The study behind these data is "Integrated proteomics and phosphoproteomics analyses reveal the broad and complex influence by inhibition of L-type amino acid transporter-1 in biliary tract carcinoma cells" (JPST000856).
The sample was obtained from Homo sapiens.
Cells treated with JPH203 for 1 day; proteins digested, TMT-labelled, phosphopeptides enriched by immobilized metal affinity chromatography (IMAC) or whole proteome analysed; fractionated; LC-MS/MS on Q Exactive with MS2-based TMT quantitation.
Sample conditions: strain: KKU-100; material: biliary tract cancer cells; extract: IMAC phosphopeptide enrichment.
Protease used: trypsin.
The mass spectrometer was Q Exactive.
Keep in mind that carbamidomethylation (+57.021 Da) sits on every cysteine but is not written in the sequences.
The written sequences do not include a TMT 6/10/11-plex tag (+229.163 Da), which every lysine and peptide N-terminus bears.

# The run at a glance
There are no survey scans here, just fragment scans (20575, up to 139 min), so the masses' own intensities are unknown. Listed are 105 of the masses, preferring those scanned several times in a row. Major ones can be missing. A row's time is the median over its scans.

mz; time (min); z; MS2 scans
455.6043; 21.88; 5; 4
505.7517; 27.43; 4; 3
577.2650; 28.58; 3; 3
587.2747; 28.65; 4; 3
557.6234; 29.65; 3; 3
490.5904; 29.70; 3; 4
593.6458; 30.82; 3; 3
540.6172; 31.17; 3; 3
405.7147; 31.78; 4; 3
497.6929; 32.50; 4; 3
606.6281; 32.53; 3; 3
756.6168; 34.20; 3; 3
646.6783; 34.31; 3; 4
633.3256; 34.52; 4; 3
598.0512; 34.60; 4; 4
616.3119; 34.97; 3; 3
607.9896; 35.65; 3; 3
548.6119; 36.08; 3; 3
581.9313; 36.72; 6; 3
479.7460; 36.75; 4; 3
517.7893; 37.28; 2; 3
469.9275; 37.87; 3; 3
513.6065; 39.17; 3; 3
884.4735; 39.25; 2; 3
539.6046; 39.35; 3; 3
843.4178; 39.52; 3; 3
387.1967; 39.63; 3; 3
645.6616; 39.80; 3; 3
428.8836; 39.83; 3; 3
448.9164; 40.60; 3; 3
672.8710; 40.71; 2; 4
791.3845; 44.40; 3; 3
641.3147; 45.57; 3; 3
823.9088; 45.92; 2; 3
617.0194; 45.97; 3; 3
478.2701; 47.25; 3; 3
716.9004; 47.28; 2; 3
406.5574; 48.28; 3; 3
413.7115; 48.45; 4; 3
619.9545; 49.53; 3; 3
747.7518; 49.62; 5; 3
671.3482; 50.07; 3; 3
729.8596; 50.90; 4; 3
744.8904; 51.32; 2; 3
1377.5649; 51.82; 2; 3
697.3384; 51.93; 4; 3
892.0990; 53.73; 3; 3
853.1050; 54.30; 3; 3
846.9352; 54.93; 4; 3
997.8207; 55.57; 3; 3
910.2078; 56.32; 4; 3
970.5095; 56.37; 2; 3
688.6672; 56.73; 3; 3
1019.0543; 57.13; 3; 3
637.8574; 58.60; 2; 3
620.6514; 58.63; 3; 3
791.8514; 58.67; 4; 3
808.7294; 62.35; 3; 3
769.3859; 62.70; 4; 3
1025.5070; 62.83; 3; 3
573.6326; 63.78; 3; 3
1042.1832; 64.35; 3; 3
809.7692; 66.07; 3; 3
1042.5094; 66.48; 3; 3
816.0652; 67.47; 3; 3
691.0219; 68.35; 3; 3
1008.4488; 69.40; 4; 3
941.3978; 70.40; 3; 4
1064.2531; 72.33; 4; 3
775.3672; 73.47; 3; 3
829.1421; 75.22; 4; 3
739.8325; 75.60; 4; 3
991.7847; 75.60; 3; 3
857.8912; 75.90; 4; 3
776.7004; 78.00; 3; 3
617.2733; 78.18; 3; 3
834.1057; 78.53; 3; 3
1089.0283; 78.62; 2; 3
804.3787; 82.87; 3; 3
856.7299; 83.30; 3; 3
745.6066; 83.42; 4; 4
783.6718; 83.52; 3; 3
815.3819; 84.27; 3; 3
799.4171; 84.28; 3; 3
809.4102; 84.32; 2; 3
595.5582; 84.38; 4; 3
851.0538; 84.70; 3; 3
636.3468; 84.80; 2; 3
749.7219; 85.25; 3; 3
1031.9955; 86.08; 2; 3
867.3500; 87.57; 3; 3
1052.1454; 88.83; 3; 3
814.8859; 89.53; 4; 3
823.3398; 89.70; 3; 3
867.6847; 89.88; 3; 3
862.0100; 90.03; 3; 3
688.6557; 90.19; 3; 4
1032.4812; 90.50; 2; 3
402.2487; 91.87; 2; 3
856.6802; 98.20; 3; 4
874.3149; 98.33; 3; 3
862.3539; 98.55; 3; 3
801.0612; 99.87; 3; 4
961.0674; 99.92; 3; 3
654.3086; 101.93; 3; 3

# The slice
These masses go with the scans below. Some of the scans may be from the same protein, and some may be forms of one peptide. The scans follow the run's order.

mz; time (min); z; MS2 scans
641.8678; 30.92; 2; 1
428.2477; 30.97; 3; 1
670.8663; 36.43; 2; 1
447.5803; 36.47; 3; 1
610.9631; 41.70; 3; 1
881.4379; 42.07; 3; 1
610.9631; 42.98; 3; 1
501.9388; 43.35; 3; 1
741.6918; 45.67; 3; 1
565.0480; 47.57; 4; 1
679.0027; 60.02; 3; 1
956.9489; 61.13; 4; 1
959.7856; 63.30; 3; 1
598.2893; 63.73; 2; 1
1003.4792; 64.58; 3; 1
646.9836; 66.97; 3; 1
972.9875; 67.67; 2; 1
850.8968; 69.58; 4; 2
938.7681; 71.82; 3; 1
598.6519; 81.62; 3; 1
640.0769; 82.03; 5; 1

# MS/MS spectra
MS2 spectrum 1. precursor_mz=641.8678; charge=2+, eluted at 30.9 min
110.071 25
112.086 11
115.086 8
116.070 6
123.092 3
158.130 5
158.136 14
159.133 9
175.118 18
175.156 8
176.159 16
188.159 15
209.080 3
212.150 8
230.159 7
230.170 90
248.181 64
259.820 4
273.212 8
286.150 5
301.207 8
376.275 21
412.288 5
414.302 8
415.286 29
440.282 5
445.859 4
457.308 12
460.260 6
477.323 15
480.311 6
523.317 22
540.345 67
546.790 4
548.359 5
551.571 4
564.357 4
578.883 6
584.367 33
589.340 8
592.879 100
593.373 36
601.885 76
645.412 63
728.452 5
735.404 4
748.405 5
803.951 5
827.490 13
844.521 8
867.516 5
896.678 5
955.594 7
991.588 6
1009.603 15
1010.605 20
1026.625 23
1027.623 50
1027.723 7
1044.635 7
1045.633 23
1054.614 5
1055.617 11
Fragment annotation:
* 592.879 = precursor-H3PO4++
* 230.170 = whole tag
* 540.345 = b3-H3PO4
* 645.412 = y4
* 376.275 = y1
* 477.323 = y2
* 457.308 = b2
* 112.086 = imm R-NH3
* 301.207 = b1
* 273.212 = a1
* 728.452 = y5-H3PO4
* 440.282 = b2-NH3
* 548.359 = y3
Candidates:
* ART(+79.97)PATK | 99%
Protein: Eukaryotic translation initiation factor 4 gamma 1 (EIF4G1, Q04637)

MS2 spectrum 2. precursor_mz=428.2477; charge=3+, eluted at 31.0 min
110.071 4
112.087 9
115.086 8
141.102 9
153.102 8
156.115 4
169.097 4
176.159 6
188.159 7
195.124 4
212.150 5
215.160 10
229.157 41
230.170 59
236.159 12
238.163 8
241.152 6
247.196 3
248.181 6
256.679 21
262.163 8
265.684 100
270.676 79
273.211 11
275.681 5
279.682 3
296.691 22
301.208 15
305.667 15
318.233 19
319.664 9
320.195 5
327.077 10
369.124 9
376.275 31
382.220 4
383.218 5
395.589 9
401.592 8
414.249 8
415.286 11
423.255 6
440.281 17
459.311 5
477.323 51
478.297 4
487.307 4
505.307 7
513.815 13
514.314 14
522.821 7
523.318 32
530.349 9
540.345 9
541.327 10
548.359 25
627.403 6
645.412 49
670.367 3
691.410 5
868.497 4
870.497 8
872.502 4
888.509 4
Same neutral mass as scan 1, at another charge and at about the same time. Recurring here: scan 1's b1, y1, y2, y3 and y4.
Fragment annotation:
* 270.676 = b3-H3PO4++
* 230.170 = whole tag
* 477.323 = y2
* 645.412 = y4
* 229.157 = b2++
* 376.275 = y1
* 548.359 = y3
* 440.281 = b2-NH3
* 301.208 = b1
* 273.211 = a1
* 141.102 = PA-CO internal
* 540.345 = b3-H3PO4
* 319.664 = b3++
* 112.087 = imm R-NH3
* 530.349 = y3-H2O
* 395.589 = precursor-H3PO4+++
* 627.403 = y4-H2O
* 459.311 = y2-H2O
* 169.097 = PA internal
Candidates:
* ART(+79.97)PATK | 99%
Protein: Eukaryotic translation initiation factor 4 gamma 1 (EIF4G1, Q04637)

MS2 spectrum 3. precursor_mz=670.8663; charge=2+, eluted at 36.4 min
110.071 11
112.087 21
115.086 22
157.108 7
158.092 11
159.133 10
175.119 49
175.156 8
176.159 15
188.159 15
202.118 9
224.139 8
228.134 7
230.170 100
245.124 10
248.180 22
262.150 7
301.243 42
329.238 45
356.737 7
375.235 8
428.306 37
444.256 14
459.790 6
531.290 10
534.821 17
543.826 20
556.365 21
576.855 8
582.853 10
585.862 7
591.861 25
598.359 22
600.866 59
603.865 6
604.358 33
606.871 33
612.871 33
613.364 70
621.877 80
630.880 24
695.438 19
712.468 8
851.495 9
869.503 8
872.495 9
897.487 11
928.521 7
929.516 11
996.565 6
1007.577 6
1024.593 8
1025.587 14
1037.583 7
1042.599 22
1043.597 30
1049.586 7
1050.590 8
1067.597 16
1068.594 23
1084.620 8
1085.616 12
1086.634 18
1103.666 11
Fragment annotation:
* 230.170 = whole tag
* 621.877 = precursor-H3PO4++
* 175.119 = y1
* 329.238 = b1
* 301.243 = a1
* 428.306 = b2
* 556.365 = b3
* 112.087 = imm R-NH3
* 695.438 = b4-NH3
* 534.821 = b8-H3PO4++
* 444.256 = y4-H3PO4
* 158.092 = y1-NH3
* 245.124 = y2-NH3
* 531.290 = y5-H3PO4
* 375.235 = y3
* 712.468 = b4
* 356.737 = b4++
* 262.150 = y2
* 157.108 = y1-H2O
Candidates:
* VVQRSS(+79.97)LSR | 80%
* VVQRS(+79.97)SLSR | 15%
Localization is not certain.
Protein: Eukaryotic translation initiation factor 4 gamma 1 (EIF4G1, Q04637)

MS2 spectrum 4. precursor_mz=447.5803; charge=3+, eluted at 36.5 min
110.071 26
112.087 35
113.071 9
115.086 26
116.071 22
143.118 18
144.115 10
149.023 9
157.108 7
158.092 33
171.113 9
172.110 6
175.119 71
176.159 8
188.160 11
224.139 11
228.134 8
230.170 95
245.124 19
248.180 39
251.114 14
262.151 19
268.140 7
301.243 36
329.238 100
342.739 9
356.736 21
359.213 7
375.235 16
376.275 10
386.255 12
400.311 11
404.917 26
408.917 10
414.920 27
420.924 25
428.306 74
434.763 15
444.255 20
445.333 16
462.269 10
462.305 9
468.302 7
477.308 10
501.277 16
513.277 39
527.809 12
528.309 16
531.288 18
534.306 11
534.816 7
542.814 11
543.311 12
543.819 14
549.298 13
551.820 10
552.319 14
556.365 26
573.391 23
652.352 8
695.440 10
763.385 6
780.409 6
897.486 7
Fragment annotation:
* 329.238 = b1
* 230.170 = whole tag
* 428.306 = b2
* 175.119 = y1
* 301.243 = a1
* 112.087 = imm R-NH3
* 158.092 = y1-NH3
* 414.920 = precursor-H3PO4+++
* 556.365 = b3
* 356.736 = b4++
* 444.255 = y4-H3PO4
* 245.124 = y2-NH3
* 262.151 = y2
* 531.288 = y5-H3PO4
* 375.235 = y3
* 434.763 = b6-H3PO4++
* 400.311 = a2
* 695.440 = b4-NH3
* 228.134 = VQ internal
* 534.816 = b8-H3PO4++
* 157.108 = y1-H2O
Candidates:
* VVQRSS(+79.97)LSR | 55%
* VVQRS(+79.97)SLSR | 40%
Localization is not certain.
Protein: Eukaryotic translation initiation factor 4 gamma 1 (EIF4G1, Q04637)

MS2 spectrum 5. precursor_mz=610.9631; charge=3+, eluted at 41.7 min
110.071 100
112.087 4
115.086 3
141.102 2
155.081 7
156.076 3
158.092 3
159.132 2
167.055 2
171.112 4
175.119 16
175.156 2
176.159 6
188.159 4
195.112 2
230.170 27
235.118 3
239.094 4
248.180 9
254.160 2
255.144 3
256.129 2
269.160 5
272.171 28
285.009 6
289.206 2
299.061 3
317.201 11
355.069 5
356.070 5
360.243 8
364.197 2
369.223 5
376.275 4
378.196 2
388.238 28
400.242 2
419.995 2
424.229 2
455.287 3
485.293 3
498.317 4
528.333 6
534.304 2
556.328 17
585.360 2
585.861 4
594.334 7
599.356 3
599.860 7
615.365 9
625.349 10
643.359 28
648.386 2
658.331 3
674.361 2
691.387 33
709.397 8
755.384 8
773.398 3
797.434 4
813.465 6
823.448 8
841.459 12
Fragment annotation:
* 110.071 = imm H
* 272.171 = y2
* 388.238 = b2
* 643.359 = b5
* 230.170 = whole tag
* 556.328 = b4
* 175.119 = y1
* 841.459 = b7
* 317.201 = b1
* 625.349 = b5-H2O
* 615.365 = a5
* 755.384 = y7-H3PO4
* 823.448 = b7-H2O
* 360.243 = a2
* 155.081 = PG internal
* 813.465 = a7
* 528.333 = a4
* 112.087 = imm R-NH3
* 171.112 = GL internal
* 658.331 = y6-H3PO4
* 255.144 = y2-NH3
* 485.293 = b3
* 158.092 = y1-NH3
* 235.118 = HP internal
* 378.196 = y7-H3PO4++
* 289.206 = a1
* 256.129 = PAS internal
* 254.160 = y2-H2O
Candidates:
* SAPASPTHPGLM(+15.99)S(+79.97)PR | 99%
Protein: Forkhead box protein K1 (FOXK1, P85037)

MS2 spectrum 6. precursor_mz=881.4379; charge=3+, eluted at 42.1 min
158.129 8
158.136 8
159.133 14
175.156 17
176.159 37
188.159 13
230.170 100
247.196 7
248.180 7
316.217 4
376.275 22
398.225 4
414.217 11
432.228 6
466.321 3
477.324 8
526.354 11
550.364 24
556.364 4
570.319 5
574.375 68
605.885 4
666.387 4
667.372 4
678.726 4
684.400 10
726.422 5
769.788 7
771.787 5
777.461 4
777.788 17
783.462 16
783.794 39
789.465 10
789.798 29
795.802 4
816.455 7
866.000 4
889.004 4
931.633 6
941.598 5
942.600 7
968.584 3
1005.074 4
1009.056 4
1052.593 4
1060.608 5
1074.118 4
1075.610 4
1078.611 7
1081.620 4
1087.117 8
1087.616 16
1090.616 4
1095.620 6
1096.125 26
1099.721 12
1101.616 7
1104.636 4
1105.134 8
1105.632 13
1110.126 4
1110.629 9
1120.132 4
Fragment annotation:
* 230.170 = whole tag
* 574.375 = y3
* 550.364 = y6++
* 376.275 = y1
* 1099.721 = y6
* 414.217 = b2-H3PO4
* 526.354 = PAK internal
* 477.324 = y2
* 931.633 = y4
* 570.319 = b3-H3PO4
* 726.422 = b4-H3PO4
* 556.364 = y3-H2O
* 605.885 = y7-NH3++
* 466.321 = y4++
Candidates:
* S(+79.97)DRRS(+79.97)VAS(+79.97)SQPAKPTK | 15%
* S(+79.97)DRRS(+79.97)VASS(+79.97)QPAKPTK | 15%
* SDRRS(+79.97)VAS(+79.97)S(+79.97)QPAKPTK | 15%
* S(+79.97)DRRSVAS(+79.97)S(+79.97)QPAKPTK | 10%
* something else | 45%
Localization is not certain.
Protein: Tight junction protein 1 (TJP1, Q07157), if the peptide is right

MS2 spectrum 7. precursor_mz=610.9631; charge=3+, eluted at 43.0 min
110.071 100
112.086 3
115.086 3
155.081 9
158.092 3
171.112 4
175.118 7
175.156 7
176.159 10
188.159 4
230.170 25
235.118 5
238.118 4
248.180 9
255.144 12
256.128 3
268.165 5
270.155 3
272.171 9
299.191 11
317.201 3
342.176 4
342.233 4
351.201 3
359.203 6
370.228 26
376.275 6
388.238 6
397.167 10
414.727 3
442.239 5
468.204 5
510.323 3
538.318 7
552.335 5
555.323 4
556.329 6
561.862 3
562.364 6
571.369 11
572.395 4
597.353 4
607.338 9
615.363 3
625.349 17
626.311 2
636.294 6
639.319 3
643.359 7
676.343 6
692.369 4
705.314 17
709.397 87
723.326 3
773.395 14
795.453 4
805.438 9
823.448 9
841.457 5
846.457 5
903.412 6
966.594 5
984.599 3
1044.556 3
Fragment annotation:
* 110.071 = imm H
* 709.397 = y7-CH4SO
* 370.228 = b2-H3PO4
* 230.170 = whole tag
* 705.314 = b5-H2O
* 625.349 = b5-H3PO4
* 773.395 = y7
* 255.144 = y2-NH3
* 397.167 = b1
* 823.448 = b7-H3PO4
* 272.171 = y2
* 155.081 = PG internal
* 175.118 = y1
* 538.318 = b4-H3PO4
* 903.412 = b7-H2O
* 676.343 = y6
* 359.203 = y3
* 636.294 = b4
* 846.457 = y8-CH4SO
* 468.204 = b2
* 268.165 = PGL internal
* 442.239 = y4-CH4SO
* 235.118 = HP internal
* 171.112 = GL internal
* 342.176 = y3-NH3
* 555.323 = y5-CH4SO
* 238.118 = PAS-H2O internal
* 723.326 = b5
* 1044.556 = y10-CH4SO
* 256.128 = PAS internal
* 158.092 = y1-NH3
* 112.086 = imm R-NH3
Candidates:
* S(+79.97)APASPTHPGLM(+15.99)SPR | 95%
Protein: Forkhead box protein K1 (FOXK1, P85037)

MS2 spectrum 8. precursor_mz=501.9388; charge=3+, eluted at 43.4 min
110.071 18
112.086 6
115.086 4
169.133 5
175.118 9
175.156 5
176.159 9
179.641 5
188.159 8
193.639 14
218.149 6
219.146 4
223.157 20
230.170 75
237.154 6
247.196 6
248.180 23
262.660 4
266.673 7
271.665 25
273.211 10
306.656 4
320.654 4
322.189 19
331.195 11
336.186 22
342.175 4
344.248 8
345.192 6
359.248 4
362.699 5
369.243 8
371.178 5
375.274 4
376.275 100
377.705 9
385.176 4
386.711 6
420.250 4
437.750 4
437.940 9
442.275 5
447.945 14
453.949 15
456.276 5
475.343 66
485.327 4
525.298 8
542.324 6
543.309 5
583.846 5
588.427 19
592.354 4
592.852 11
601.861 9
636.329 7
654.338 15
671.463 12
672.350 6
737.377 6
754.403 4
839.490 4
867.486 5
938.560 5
Fragment annotation:
* 376.275 = y1
* 230.170 = whole tag
* 475.343 = y2
* 271.665 = b3-H3PO4++
* 336.186 = b4-H3PO4++
* 588.427 = y3
* 193.639 = b1++
* 671.463 = y4-CH4SO
* 542.324 = b3-H3PO4
* 237.154 = b2++
* 112.086 = imm R-NH3
* 456.276 = b2-NH3
* 359.248 = y1-NH3
* 320.654 = b3++
* 385.176 = b4++
Candidates:
* RSS(+79.97)EM(+15.99)LVK | 98%
Protein: Kinesin light chain 2 (KLC2, Q9H0B6)

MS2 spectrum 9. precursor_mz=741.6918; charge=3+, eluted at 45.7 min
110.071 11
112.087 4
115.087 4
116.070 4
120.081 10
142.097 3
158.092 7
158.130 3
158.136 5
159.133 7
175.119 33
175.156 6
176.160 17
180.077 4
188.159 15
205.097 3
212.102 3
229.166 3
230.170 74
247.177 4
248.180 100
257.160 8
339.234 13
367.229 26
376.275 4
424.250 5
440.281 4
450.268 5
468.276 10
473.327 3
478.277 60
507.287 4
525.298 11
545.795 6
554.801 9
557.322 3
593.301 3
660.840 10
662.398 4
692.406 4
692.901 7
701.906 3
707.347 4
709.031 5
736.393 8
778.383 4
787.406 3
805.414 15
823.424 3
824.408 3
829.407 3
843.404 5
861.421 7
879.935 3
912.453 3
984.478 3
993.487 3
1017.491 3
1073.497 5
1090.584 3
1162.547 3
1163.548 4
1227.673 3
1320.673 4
Fragment annotation:
* 230.170 = whole tag
* 175.119 = y1
* 367.229 = b1
* 805.414 = b5
* 339.234 = a1
* 110.071 = imm H
* 660.840 = y13-H3PO4++
* 120.081 = imm F
* 257.160 = y5-H3PO4++
* 158.092 = y1-NH3
* 545.795 = b8++
* 424.250 = b2
* 709.031 = precursor-H3PO4+++
* 1320.673 = y13-H3PO4
* 112.087 = imm R-NH3
* 879.935 = y17-H3PO4++
* 787.406 = b5-H2O
* 1090.584 = b8
Candidates:
* HGFFSLTAVGAT(+79.97)NVGS(+79.97)IR | 85%
* something else | 15%
Protein: Phosphatidylserine decarboxylase proenzyme, mitochondrial (PISD, Q9UG56)

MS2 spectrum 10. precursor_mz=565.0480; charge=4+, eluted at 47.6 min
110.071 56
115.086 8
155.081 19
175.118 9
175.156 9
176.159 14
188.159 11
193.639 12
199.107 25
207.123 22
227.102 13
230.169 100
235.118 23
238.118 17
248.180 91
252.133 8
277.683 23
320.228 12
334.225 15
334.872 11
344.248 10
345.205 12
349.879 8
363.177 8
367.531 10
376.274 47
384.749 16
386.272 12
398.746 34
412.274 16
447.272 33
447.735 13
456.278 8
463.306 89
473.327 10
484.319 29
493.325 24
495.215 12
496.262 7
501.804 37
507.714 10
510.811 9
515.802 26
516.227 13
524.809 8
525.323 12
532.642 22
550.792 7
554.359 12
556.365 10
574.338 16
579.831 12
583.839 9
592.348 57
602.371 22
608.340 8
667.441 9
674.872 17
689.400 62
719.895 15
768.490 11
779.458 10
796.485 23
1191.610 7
Fragment annotation:
* 230.169 = whole tag
* 463.306 = y2
* 689.400 = y4
* 592.348 = y3
* 110.071 = imm H
* 376.274 = y1
* 398.746 = b5-H3PO4++
* 447.272 = b6-H3PO4++
* 515.802 = b7-H3PO4++
* 199.107 = TP internal
* 235.118 = PH internal
* 277.683 = b3-H3PO4++
* 796.485 = b5-H3PO4
* 207.123 = PH-CO internal
* 155.081 = GP internal
* 574.338 = y3-H2O
* 334.225 = b4-H3PO4++
* 227.102 = EP internal
* 447.735 = b5++
* 579.831 = b8-H3PO4++
* 386.272 = b1
* 554.359 = b3-H3PO4
* 193.639 = b1++
* 345.205 = y4++
* 667.441 = b4-H3PO4
* 608.340 = b9-H3PO4++
* 363.177 = PHQ internal
* 496.262 = b6++
Candidates:
* RVS(+79.97)LEPHQGPGTPESK | 99%
Protein: Nuclear mitotic apparatus protein 1 (NUMA1, Q14980)

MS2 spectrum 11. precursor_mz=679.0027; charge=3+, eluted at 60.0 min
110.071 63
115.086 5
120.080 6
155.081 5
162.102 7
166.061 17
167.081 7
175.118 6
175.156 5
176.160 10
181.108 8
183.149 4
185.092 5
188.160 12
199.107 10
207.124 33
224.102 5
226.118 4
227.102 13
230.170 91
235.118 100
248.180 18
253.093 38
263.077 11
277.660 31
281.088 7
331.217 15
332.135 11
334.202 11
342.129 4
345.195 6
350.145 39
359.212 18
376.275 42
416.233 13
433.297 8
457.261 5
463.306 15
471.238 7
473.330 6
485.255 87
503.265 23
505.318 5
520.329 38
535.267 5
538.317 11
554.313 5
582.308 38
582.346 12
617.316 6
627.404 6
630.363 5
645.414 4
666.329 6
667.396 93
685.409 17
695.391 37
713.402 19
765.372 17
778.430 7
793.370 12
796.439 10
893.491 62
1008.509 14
Fragment annotation:
* 235.118 = PH internal
* 667.396 = y4
* 230.170 = whole tag
* 485.255 = b3-H3PO4
* 110.071 = imm H
* 893.491 = y6
* 376.275 = y1
* 350.145 = PHD internal
* 520.329 = y3
* 582.308 = b4-H3PO4
* 253.093 = HD internal
* 695.391 = b5-H3PO4
* 207.124 = PH-CO internal
* 359.212 = b1
* 765.372 = a5
* 331.217 = a1
* 463.306 = y2
* 1008.509 = y7
* 227.102 = PE internal
* 416.233 = b2
* 793.370 = b5
* 334.202 = y4++
* 796.439 = y5
* 199.107 = PE-CO internal
* 778.430 = y5-H2O
* 120.080 = imm F
* 342.129 = DPE internal
Candidates:
* EGS(+79.97)PIPHDPEFGSK | 99%
Protein: Forkhead box protein K1 (FOXK1, P85037)

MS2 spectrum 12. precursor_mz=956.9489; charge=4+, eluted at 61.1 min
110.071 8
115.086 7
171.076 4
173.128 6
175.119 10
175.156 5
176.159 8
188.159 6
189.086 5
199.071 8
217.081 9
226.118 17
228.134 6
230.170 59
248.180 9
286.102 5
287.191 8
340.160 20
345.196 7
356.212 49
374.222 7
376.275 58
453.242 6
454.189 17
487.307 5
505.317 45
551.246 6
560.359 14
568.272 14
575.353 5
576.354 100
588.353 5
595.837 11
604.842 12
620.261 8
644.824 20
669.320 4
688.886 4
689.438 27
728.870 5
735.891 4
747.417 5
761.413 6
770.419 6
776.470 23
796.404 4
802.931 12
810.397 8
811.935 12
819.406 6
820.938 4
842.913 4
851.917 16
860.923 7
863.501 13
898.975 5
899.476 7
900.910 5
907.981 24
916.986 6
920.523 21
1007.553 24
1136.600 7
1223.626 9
Fragment annotation:
* 576.354 = y3
* 230.170 = whole tag
* 376.275 = y1
* 356.212 = b2-H3PO4
* 505.317 = y2
* 689.438 = y4
* 1007.553 = y8
* 776.470 = y5
* 920.523 = y7
* 644.824 = b8-H3PO4++
* 340.160 = PQN internal
* 454.189 = b2
* 226.118 = PQ internal
* 568.272 = PQNLD internal
* 863.501 = y6
* 217.081 = SE internal
* 1223.626 = y10
* 620.261 = b4-H2O
* 810.397 = b11-H3PO4++
* 110.071 = imm H
* 287.191 = b1
* 199.071 = SE-H2O internal
* 860.923 = b12-H3PO4++
* 1136.600 = y9
* 453.242 = PQNL internal
* 551.246 = b3
* 228.134 = NL internal
* 900.910 = b12-H2O++
* 728.870 = b10-H3PO4++
* 189.086 = SE-CO internal
* 487.307 = y2-H2O
Candidates:
* GS(+79.97)PSHSKS(+79.97)PAYTPQNLDSESESGSSIAEK | 35%
* GS(+79.97)PS(+79.97)HSKSPAYTPQNLDSESESGSSIAEK | 30%
* GS(+79.97)PSHSKSPAYT(+79.97)PQNLDSESESGSSIAEK | 15%
* GS(+79.97)PSHS(+79.97)KSPAYTPQNLDSESESGSSIAEK | 10%
Localization is not certain.
Protein: Mediator of RNA polymerase II transcription subunit 1 (MED1, Q15648)

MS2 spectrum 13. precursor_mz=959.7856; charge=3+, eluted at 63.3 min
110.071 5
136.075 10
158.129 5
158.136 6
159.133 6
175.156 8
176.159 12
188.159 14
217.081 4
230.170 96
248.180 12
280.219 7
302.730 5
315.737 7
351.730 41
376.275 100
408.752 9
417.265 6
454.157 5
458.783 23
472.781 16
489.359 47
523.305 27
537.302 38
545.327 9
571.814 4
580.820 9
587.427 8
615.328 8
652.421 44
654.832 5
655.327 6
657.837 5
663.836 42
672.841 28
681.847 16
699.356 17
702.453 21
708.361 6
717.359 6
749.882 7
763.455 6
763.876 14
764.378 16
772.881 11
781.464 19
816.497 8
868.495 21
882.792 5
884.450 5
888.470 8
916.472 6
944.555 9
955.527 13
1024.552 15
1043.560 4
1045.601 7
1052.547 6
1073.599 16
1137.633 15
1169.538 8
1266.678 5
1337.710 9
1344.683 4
Fragment annotation:
* 376.275 = y1
* 230.170 = whole tag
* 489.359 = y2
* 652.421 = y3
* 351.730 = b2++
* 537.302 = b5++
* 672.841 = b8-H3PO4++
* 868.495 = y5
* 702.453 = b2
* 781.464 = y4
* 1073.599 = b5
* 472.781 = b4++
* 1137.633 = y8-H3PO4
* 1024.552 = y7-H3PO4
* 955.527 = y6
* 772.881 = b10-H3PO4++
* 136.075 = imm Y
* 408.752 = b3++
* 580.820 = b6++
* 1337.710 = y10-H3PO4
* 944.555 = b4
* 615.328 = b7-H3PO4++
* 587.427 = b1
* 816.497 = b3
* 1045.601 = a5
* 763.455 = y4-H2O
* 708.361 = b9-H3PO4++
* 1266.678 = y9-H3PO4
* 217.081 = ES internal
* 571.814 = b6-H2O++
* 1344.683 = b8-H3PO4
Candidates:
* KDNQESS(+79.97)DAELS(+79.97)SSEYIK | 50%
* KDNQES(+79.97)SDAELS(+79.97)SSEYIK | 45%
Localization is not certain.
Protein: Chromosome alignment-maintaining phosphoprotein 1 (CHAMP1, Q96JM3)

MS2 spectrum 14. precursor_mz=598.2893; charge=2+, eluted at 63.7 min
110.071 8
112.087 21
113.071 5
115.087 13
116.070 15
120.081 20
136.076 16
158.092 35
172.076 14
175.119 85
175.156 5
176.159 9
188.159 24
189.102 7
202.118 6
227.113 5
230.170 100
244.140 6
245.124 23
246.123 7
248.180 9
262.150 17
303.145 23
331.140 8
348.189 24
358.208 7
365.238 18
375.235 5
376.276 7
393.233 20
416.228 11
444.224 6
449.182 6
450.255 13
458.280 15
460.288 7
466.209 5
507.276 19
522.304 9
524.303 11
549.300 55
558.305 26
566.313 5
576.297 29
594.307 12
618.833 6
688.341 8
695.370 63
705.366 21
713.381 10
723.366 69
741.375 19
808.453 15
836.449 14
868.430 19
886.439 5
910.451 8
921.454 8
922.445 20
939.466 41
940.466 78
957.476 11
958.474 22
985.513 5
Fragment annotation:
* 230.170 = whole tag
* 175.119 = y1
* 723.366 = b5-H3PO4
* 549.300 = precursor-H3PO4++
* 158.092 = y1-NH3
* 576.297 = b4-H3PO4
* 348.189 = FLS internal
* 245.124 = y2-NH3
* 705.366 = y7-H3PO4
* 112.087 = imm R-NH3
* 393.233 = b1
* 120.081 = imm F
* 507.276 = b3
* 365.238 = a1
* 262.150 = y2
* 136.076 = imm Y
* 836.449 = b6-H3PO4
* 450.255 = b2
* 522.304 = y4
* 358.208 = y3-NH3
* 244.140 = y2-H2O
* 375.235 = y3
Candidates:
* YGGS(+79.97)FLSR | 99%
Protein: Isoform 2 of IQ motif and SEC7 domain-containing protein 2 (IQSEC2, Q5JU85-3) (or a close relative)

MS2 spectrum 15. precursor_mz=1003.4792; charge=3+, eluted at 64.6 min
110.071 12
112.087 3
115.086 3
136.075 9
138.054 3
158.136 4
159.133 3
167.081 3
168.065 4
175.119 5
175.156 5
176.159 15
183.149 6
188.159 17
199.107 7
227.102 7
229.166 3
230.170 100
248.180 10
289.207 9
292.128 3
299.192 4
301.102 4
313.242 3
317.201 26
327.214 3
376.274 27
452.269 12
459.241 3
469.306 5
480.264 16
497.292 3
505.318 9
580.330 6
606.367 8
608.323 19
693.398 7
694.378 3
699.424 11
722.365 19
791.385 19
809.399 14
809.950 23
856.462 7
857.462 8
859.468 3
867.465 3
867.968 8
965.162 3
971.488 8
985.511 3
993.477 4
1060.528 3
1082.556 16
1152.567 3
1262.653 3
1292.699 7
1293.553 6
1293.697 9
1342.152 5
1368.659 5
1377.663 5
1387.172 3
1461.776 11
Fragment annotation:
* 230.170 = whole tag
* 376.274 = y1
* 317.201 = b1
* 809.950 = y12++
* 608.323 = b3
* 791.385 = b5-H2O
* 722.365 = b4
* 1082.556 = y7
* 480.264 = b2
* 809.399 = b5
* 452.269 = a2
* 136.075 = imm Y
* 505.318 = y2
* 289.207 = a1
* 1293.697 = y9 13C
* 606.367 = y3
* 693.398 = y4
* 199.107 = PE-CO internal
* 1292.699 = y9
* 227.102 = PE internal
* 856.462 = y5
* 580.330 = a3
* 993.477 = b7
* 867.465 = y13++
* 985.511 = y6
* 292.128 = YQ internal
* 112.087 = imm R-NH3
* 327.214 = GIR internal
Candidates:
* SYQNSPSS(+79.97)DDGIRPLPEYSTEK | 80%
* SYQNSPS(+79.97)SDDGIRPLPEYSTEK | 15%
Localization is not certain.
Protein: Mediator of RNA polymerase II transcription subunit 1 (MED1, Q15648)

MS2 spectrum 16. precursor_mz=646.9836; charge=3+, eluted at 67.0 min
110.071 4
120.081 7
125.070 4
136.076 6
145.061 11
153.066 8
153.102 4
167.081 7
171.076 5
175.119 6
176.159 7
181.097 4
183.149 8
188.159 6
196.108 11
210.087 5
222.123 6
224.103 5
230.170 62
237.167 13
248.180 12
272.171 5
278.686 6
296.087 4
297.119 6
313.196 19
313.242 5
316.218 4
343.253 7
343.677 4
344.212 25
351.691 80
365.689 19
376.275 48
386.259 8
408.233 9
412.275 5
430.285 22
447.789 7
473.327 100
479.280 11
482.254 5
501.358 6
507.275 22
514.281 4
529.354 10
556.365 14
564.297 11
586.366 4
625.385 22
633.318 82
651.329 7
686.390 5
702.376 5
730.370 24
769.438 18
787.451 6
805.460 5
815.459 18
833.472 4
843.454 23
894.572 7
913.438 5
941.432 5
Fragment annotation:
* 473.327 = y2
* 633.318 = b4-H3PO4
* 230.170 = whole tag
* 376.275 = y1
* 344.212 = b1
* 730.370 = b5-H3PO4
* 843.454 = b6-H3PO4
* 507.275 = b2
* 556.365 = y3-H3PO4
* 237.167 = y2++
* 479.280 = a2
* 564.297 = b3
* 145.061 = SG internal
* 278.686 = y3-H3PO4++
* 787.451 = y6-H3PO4
* 136.076 = imm Y
* 941.432 = b6
* 913.438 = a6
* 316.218 = a1
Candidates:
* NYGS(+79.97)PLISGST(+79.97)PK | 90%
Protein: Mediator of RNA polymerase II transcription subunit 1 (MED1, Q15648)

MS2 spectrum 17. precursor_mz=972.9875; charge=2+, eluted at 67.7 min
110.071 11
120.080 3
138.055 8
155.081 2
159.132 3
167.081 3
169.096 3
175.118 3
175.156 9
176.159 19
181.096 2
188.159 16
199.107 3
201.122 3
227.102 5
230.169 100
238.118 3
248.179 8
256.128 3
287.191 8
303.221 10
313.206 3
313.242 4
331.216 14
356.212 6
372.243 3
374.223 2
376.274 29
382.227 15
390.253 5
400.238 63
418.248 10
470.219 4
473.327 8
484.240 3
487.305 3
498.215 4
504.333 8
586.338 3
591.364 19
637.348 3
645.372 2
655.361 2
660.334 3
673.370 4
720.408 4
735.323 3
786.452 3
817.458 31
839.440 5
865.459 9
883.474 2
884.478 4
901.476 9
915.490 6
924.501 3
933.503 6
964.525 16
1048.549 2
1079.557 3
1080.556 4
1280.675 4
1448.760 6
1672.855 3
Fragment annotation:
* 230.169 = whole tag
* 400.238 = b2-H2O
* 817.458 = y5
* 376.274 = y1
* 591.364 = y3
* 964.525 = y6
* 331.216 = b1
* 418.248 = b2
* 303.221 = a1
* 504.333 = y2
* 390.253 = a2
* 227.102 = PE internal
* 720.408 = y4
* 1080.556 = y7 13C
* 238.118 = SPA-H2O internal
* 735.323 = b5-H2O
* 586.338 = b4
* 120.080 = imm F
* 1079.557 = y7
* 256.128 = SPA internal
* 169.096 = PA internal
* 199.107 = PE-CO internal
* 487.305 = a3
* 883.474 = b7-H3PO4
* 655.361 = b5-H3PO4
Candidates:
* TSPAS(+79.97)LDFPESQK | 80%
* TS(+79.97)PASLDFPESQK | 15%
Localization is not certain.
Protein: Chromosome alignment-maintaining phosphoprotein 1 (CHAMP1, Q96JM3)

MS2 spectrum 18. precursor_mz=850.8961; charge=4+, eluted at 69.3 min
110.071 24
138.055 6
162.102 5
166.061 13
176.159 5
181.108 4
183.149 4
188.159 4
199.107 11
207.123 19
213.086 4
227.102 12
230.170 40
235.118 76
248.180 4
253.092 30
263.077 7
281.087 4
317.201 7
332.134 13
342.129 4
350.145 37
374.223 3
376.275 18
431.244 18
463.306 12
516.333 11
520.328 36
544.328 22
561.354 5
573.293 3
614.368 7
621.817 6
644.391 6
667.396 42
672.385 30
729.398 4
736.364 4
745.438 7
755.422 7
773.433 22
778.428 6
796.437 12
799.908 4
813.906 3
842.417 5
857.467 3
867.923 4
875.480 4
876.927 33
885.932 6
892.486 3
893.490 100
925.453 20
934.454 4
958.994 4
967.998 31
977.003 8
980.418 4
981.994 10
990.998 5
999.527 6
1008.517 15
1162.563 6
Relative to scan 11, the neutral mass is about 1365.57 Da heavier. Recurring here: scan 11's y1, y2, y3, y4, y5, y6 and y7.
Fragment annotation:
* 893.490 = y6
* 235.118 = PH internal
* 667.396 = y4
* 230.170 = whole tag
* 350.145 = PHD internal
* 520.328 = y3
* 253.092 = HD internal
* 672.385 = b5
* 110.071 = imm H
* 544.328 = b4
* 773.433 = b6
* 207.123 = PH-CO internal
* 431.244 = b3
* 376.275 = y1
* 1008.517 = y7
* 463.306 = y2
* 796.437 = y5
* 227.102 = PE internal
* 199.107 = TP internal
* 516.333 = a4
* 317.201 = b1
* 755.422 = b6-H2O
* 263.077 = LS(+79.97)-H2O internal
* 745.438 = a6
* 621.817 = y9++
* 778.428 = y5-H2O
* 644.391 = a5
* 999.527 = b8
* 842.417 = b14-H3PO4++
* 342.129 = DPE internal
* 875.480 = y6-H2O
* 213.086 = DP internal
* 281.087 = LS(+79.97) internal
* 573.293 = y8++
* 374.223 = b2
* 813.906 = b13-H3PO4++
Candidates:
* SGGLQTPECLS(+79.97)REGS(+79.97)PIPHDPEFGSK | 98%
Protein: Forkhead box protein K1 (FOXK1, P85037)

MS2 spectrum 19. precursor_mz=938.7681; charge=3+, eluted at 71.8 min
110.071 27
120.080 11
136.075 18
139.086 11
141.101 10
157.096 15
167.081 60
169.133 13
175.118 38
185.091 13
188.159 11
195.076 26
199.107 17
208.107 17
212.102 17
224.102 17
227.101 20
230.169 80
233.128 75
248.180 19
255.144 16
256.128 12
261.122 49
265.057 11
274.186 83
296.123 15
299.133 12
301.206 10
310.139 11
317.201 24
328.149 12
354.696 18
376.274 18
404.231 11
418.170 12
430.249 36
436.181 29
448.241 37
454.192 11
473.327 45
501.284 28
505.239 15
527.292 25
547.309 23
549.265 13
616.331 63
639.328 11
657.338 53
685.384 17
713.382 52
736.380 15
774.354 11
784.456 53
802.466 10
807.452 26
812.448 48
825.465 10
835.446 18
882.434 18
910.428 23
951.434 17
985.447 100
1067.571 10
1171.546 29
Fragment annotation:
* 985.447 = y9
* 230.169 = whole tag
* 616.331 = b4-H3PO4
* 713.382 = b5-H3PO4
* 812.448 = b6-H3PO4
* 175.118 = y1
* 448.241 = b2
* 1171.546 = y11
* 527.292 = y5
* 317.201 = b1
* 547.309 = b3
* 910.428 = b6
* 882.434 = a6
* 255.144 = y2-NH3
* 299.133 = PNS internal
* 256.128 = PTG internal
* 774.354 = y7
Candidates:
* SMVS(+79.97)PVPS(+79.97)PTGTISVPNSCPASPR | 75%
* SMVS(+79.97)PVPSPTGT(+79.97)ISVPNSCPASPR | 10%
* SMVS(+79.97)PVPSPT(+79.97)GTISVPNSCPASPR | 10%
Localization is not certain.
Protein: Forkhead box protein K1 (FOXK1, P85037)

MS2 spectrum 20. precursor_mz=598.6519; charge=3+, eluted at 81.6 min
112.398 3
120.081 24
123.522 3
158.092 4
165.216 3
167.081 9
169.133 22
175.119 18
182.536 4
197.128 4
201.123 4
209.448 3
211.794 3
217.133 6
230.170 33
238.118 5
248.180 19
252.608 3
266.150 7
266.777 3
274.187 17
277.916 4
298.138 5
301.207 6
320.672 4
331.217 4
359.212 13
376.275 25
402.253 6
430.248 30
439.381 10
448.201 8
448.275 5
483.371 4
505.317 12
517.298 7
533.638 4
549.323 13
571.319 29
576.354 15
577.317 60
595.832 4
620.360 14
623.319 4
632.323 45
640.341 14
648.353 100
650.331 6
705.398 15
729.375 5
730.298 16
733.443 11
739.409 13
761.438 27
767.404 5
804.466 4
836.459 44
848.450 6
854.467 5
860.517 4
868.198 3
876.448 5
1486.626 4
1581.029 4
Fragment annotation:
* 648.353 = b4
* 577.317 = b3
* 836.459 = y8-H3PO4
* 230.170 = whole tag
* 430.248 = b2
* 571.319 = y5
* 761.438 = b5
* 120.081 = imm F
* 169.133 = VP-CO internal
* 175.119 = y1
* 274.187 = y2
* 620.360 = a4
* 640.341 = y6-H3PO4
* 739.409 = y7-H3PO4
* 549.323 = a3
* 359.212 = b1
* 733.443 = a5
* 402.253 = a2
* 298.138 = PAE internal
* 158.092 = y1-NH3
* 331.217 = a1
* 197.128 = VP internal
* 320.672 = y6-H3PO4++
Candidates:
* EAFAIVPVS(+79.97)PAEVR | 99%
Protein: Inositol 1,4,5-trisphosphate-gated calcium channel ITPR1 (ITPR1, Q14643)

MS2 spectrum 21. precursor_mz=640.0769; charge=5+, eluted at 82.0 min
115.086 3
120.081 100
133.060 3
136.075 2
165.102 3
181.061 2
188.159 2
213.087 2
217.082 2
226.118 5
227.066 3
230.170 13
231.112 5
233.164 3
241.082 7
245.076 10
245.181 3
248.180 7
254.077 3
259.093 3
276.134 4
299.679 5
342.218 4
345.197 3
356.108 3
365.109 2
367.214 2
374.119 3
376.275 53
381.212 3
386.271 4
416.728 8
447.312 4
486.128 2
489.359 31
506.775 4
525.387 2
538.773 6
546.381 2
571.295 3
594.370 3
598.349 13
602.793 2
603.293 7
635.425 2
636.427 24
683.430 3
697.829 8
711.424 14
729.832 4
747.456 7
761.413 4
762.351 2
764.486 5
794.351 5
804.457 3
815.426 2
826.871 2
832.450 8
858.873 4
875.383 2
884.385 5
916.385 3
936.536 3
Fragment annotation:
* 120.081 = imm F
* 376.275 = y1
* 489.359 = y2
* 636.427 = y3
* 598.349 = b3
* 230.170 = whole tag
* 245.076 = DE internal
* 832.450 = b5
* 416.728 = b5++
* 747.456 = y4-NH3
* 603.293 = b8++
* 241.082 = EE-H2O internal
* 538.773 = b7++
* 299.679 = b3++
* 764.486 = y4
* 386.271 = b1
* 761.413 = b4
* 276.134 = FQ internal
* 245.181 = y2++
* 804.457 = a5
* 227.066 = DE-H2O internal
* 356.108 = DEE-H2O internal
* 374.119 = DEE internal
* 259.093 = EE internal
* 381.212 = b4++
* 815.426 = b5-NH3
* 136.075 = imm Y
* 217.082 = DE-CO internal
* 213.087 = PD internal
Candidates:
* RPDYAPM(+15.99)ES(+79.97)S(+79.97)DEEDEEFQFIK | 99%
Protein: Microfibrillar-associated protein 1 (MFAP1, P55081)

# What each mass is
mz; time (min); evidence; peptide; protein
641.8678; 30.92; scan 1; ART(+79.97)PATK; EIF4G1
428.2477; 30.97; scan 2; ART(+79.97)PATK; EIF4G1
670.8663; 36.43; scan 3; VVQRSS(+79.97)LSR (site uncertain); EIF4G1
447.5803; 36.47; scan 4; VVQRSS(+79.97)LSR (site uncertain); EIF4G1
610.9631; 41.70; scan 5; SAPASPTHPGLM(+15.99)S(+79.97)PR; FOXK1
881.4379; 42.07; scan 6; S(+79.97)DRRS(+79.97)VAS(+79.97)SQPAKPTK (only a guess); TJP1, if the peptide is right
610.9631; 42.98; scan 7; S(+79.97)APASPTHPGLM(+15.99)SPR; FOXK1
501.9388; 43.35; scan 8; RSS(+79.97)EM(+15.99)LVK; KLC2
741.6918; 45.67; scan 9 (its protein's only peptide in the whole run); HGFFSLTAVGAT(+79.97)NVGS(+79.97)IR; PISD (rests on one peptide)
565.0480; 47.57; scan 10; RVS(+79.97)LEPHQGPGTPESK; NUMA1
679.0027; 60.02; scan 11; EGS(+79.97)PIPHDPEFGSK; FOXK1
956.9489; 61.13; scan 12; GS(+79.97)PSHSKS(+79.97)PAYTPQNLDSESESGSSIAEK (site uncertain); MED1
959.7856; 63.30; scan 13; KDNQESS(+79.97)DAELS(+79.97)SSEYIK (site uncertain); CHAMP1
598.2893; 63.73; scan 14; YGGS(+79.97)FLSR; IQSEC2 (or a close relative)
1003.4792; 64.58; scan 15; SYQNSPSS(+79.97)DDGIRPLPEYSTEK (site uncertain); MED1
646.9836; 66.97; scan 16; NYGS(+79.97)PLISGST(+79.97)PK; MED1
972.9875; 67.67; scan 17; TSPAS(+79.97)LDFPESQK (site uncertain); CHAMP1
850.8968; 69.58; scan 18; SGGLQTPECLS(+79.97)REGS(+79.97)PIPHDPEFGSK; FOXK1
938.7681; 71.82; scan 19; SMVS(+79.97)PVPS(+79.97)PTGTISVPNSCPASPR (site uncertain); FOXK1
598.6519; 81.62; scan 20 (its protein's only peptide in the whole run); EAFAIVPVS(+79.97)PAEVR; ITPR1 (rests on one peptide)
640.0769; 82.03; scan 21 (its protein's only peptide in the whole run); RPDYAPM(+15.99)ES(+79.97)S(+79.97)DEEDEEFQFIK; MFAP1 (rests on one peptide)

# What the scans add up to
- Scans 1, 2, 3 and 4: 2 peptides of Eukaryotic translation initiation factor 4 gamma 1 (EIF4G1, Q04637). These scans cover residues 1140-1148 and 1177-1183 of its 1599 residues.
- Scans 5, 7, 11, 18 and 19: 4 peptides of Forkhead box protein K1 (FOXK1, P85037). These scans cover residues 236-259 and 416-456 of its 733 residues.
- Scans 12, 15 and 16: 3 peptides of Mediator of RNA polymerase II transcription subunit 1 (MED1, Q15648). These scans cover residues 1430-1442 and 1446-1496 of its 1581 residues.
- Scans 13 and 17: 2 peptides of Chromosome alignment-maintaining phosphoprotein 1 (CHAMP1, Q96JM3). These scans cover residues 458-470 and 621-638 of its 812 residues.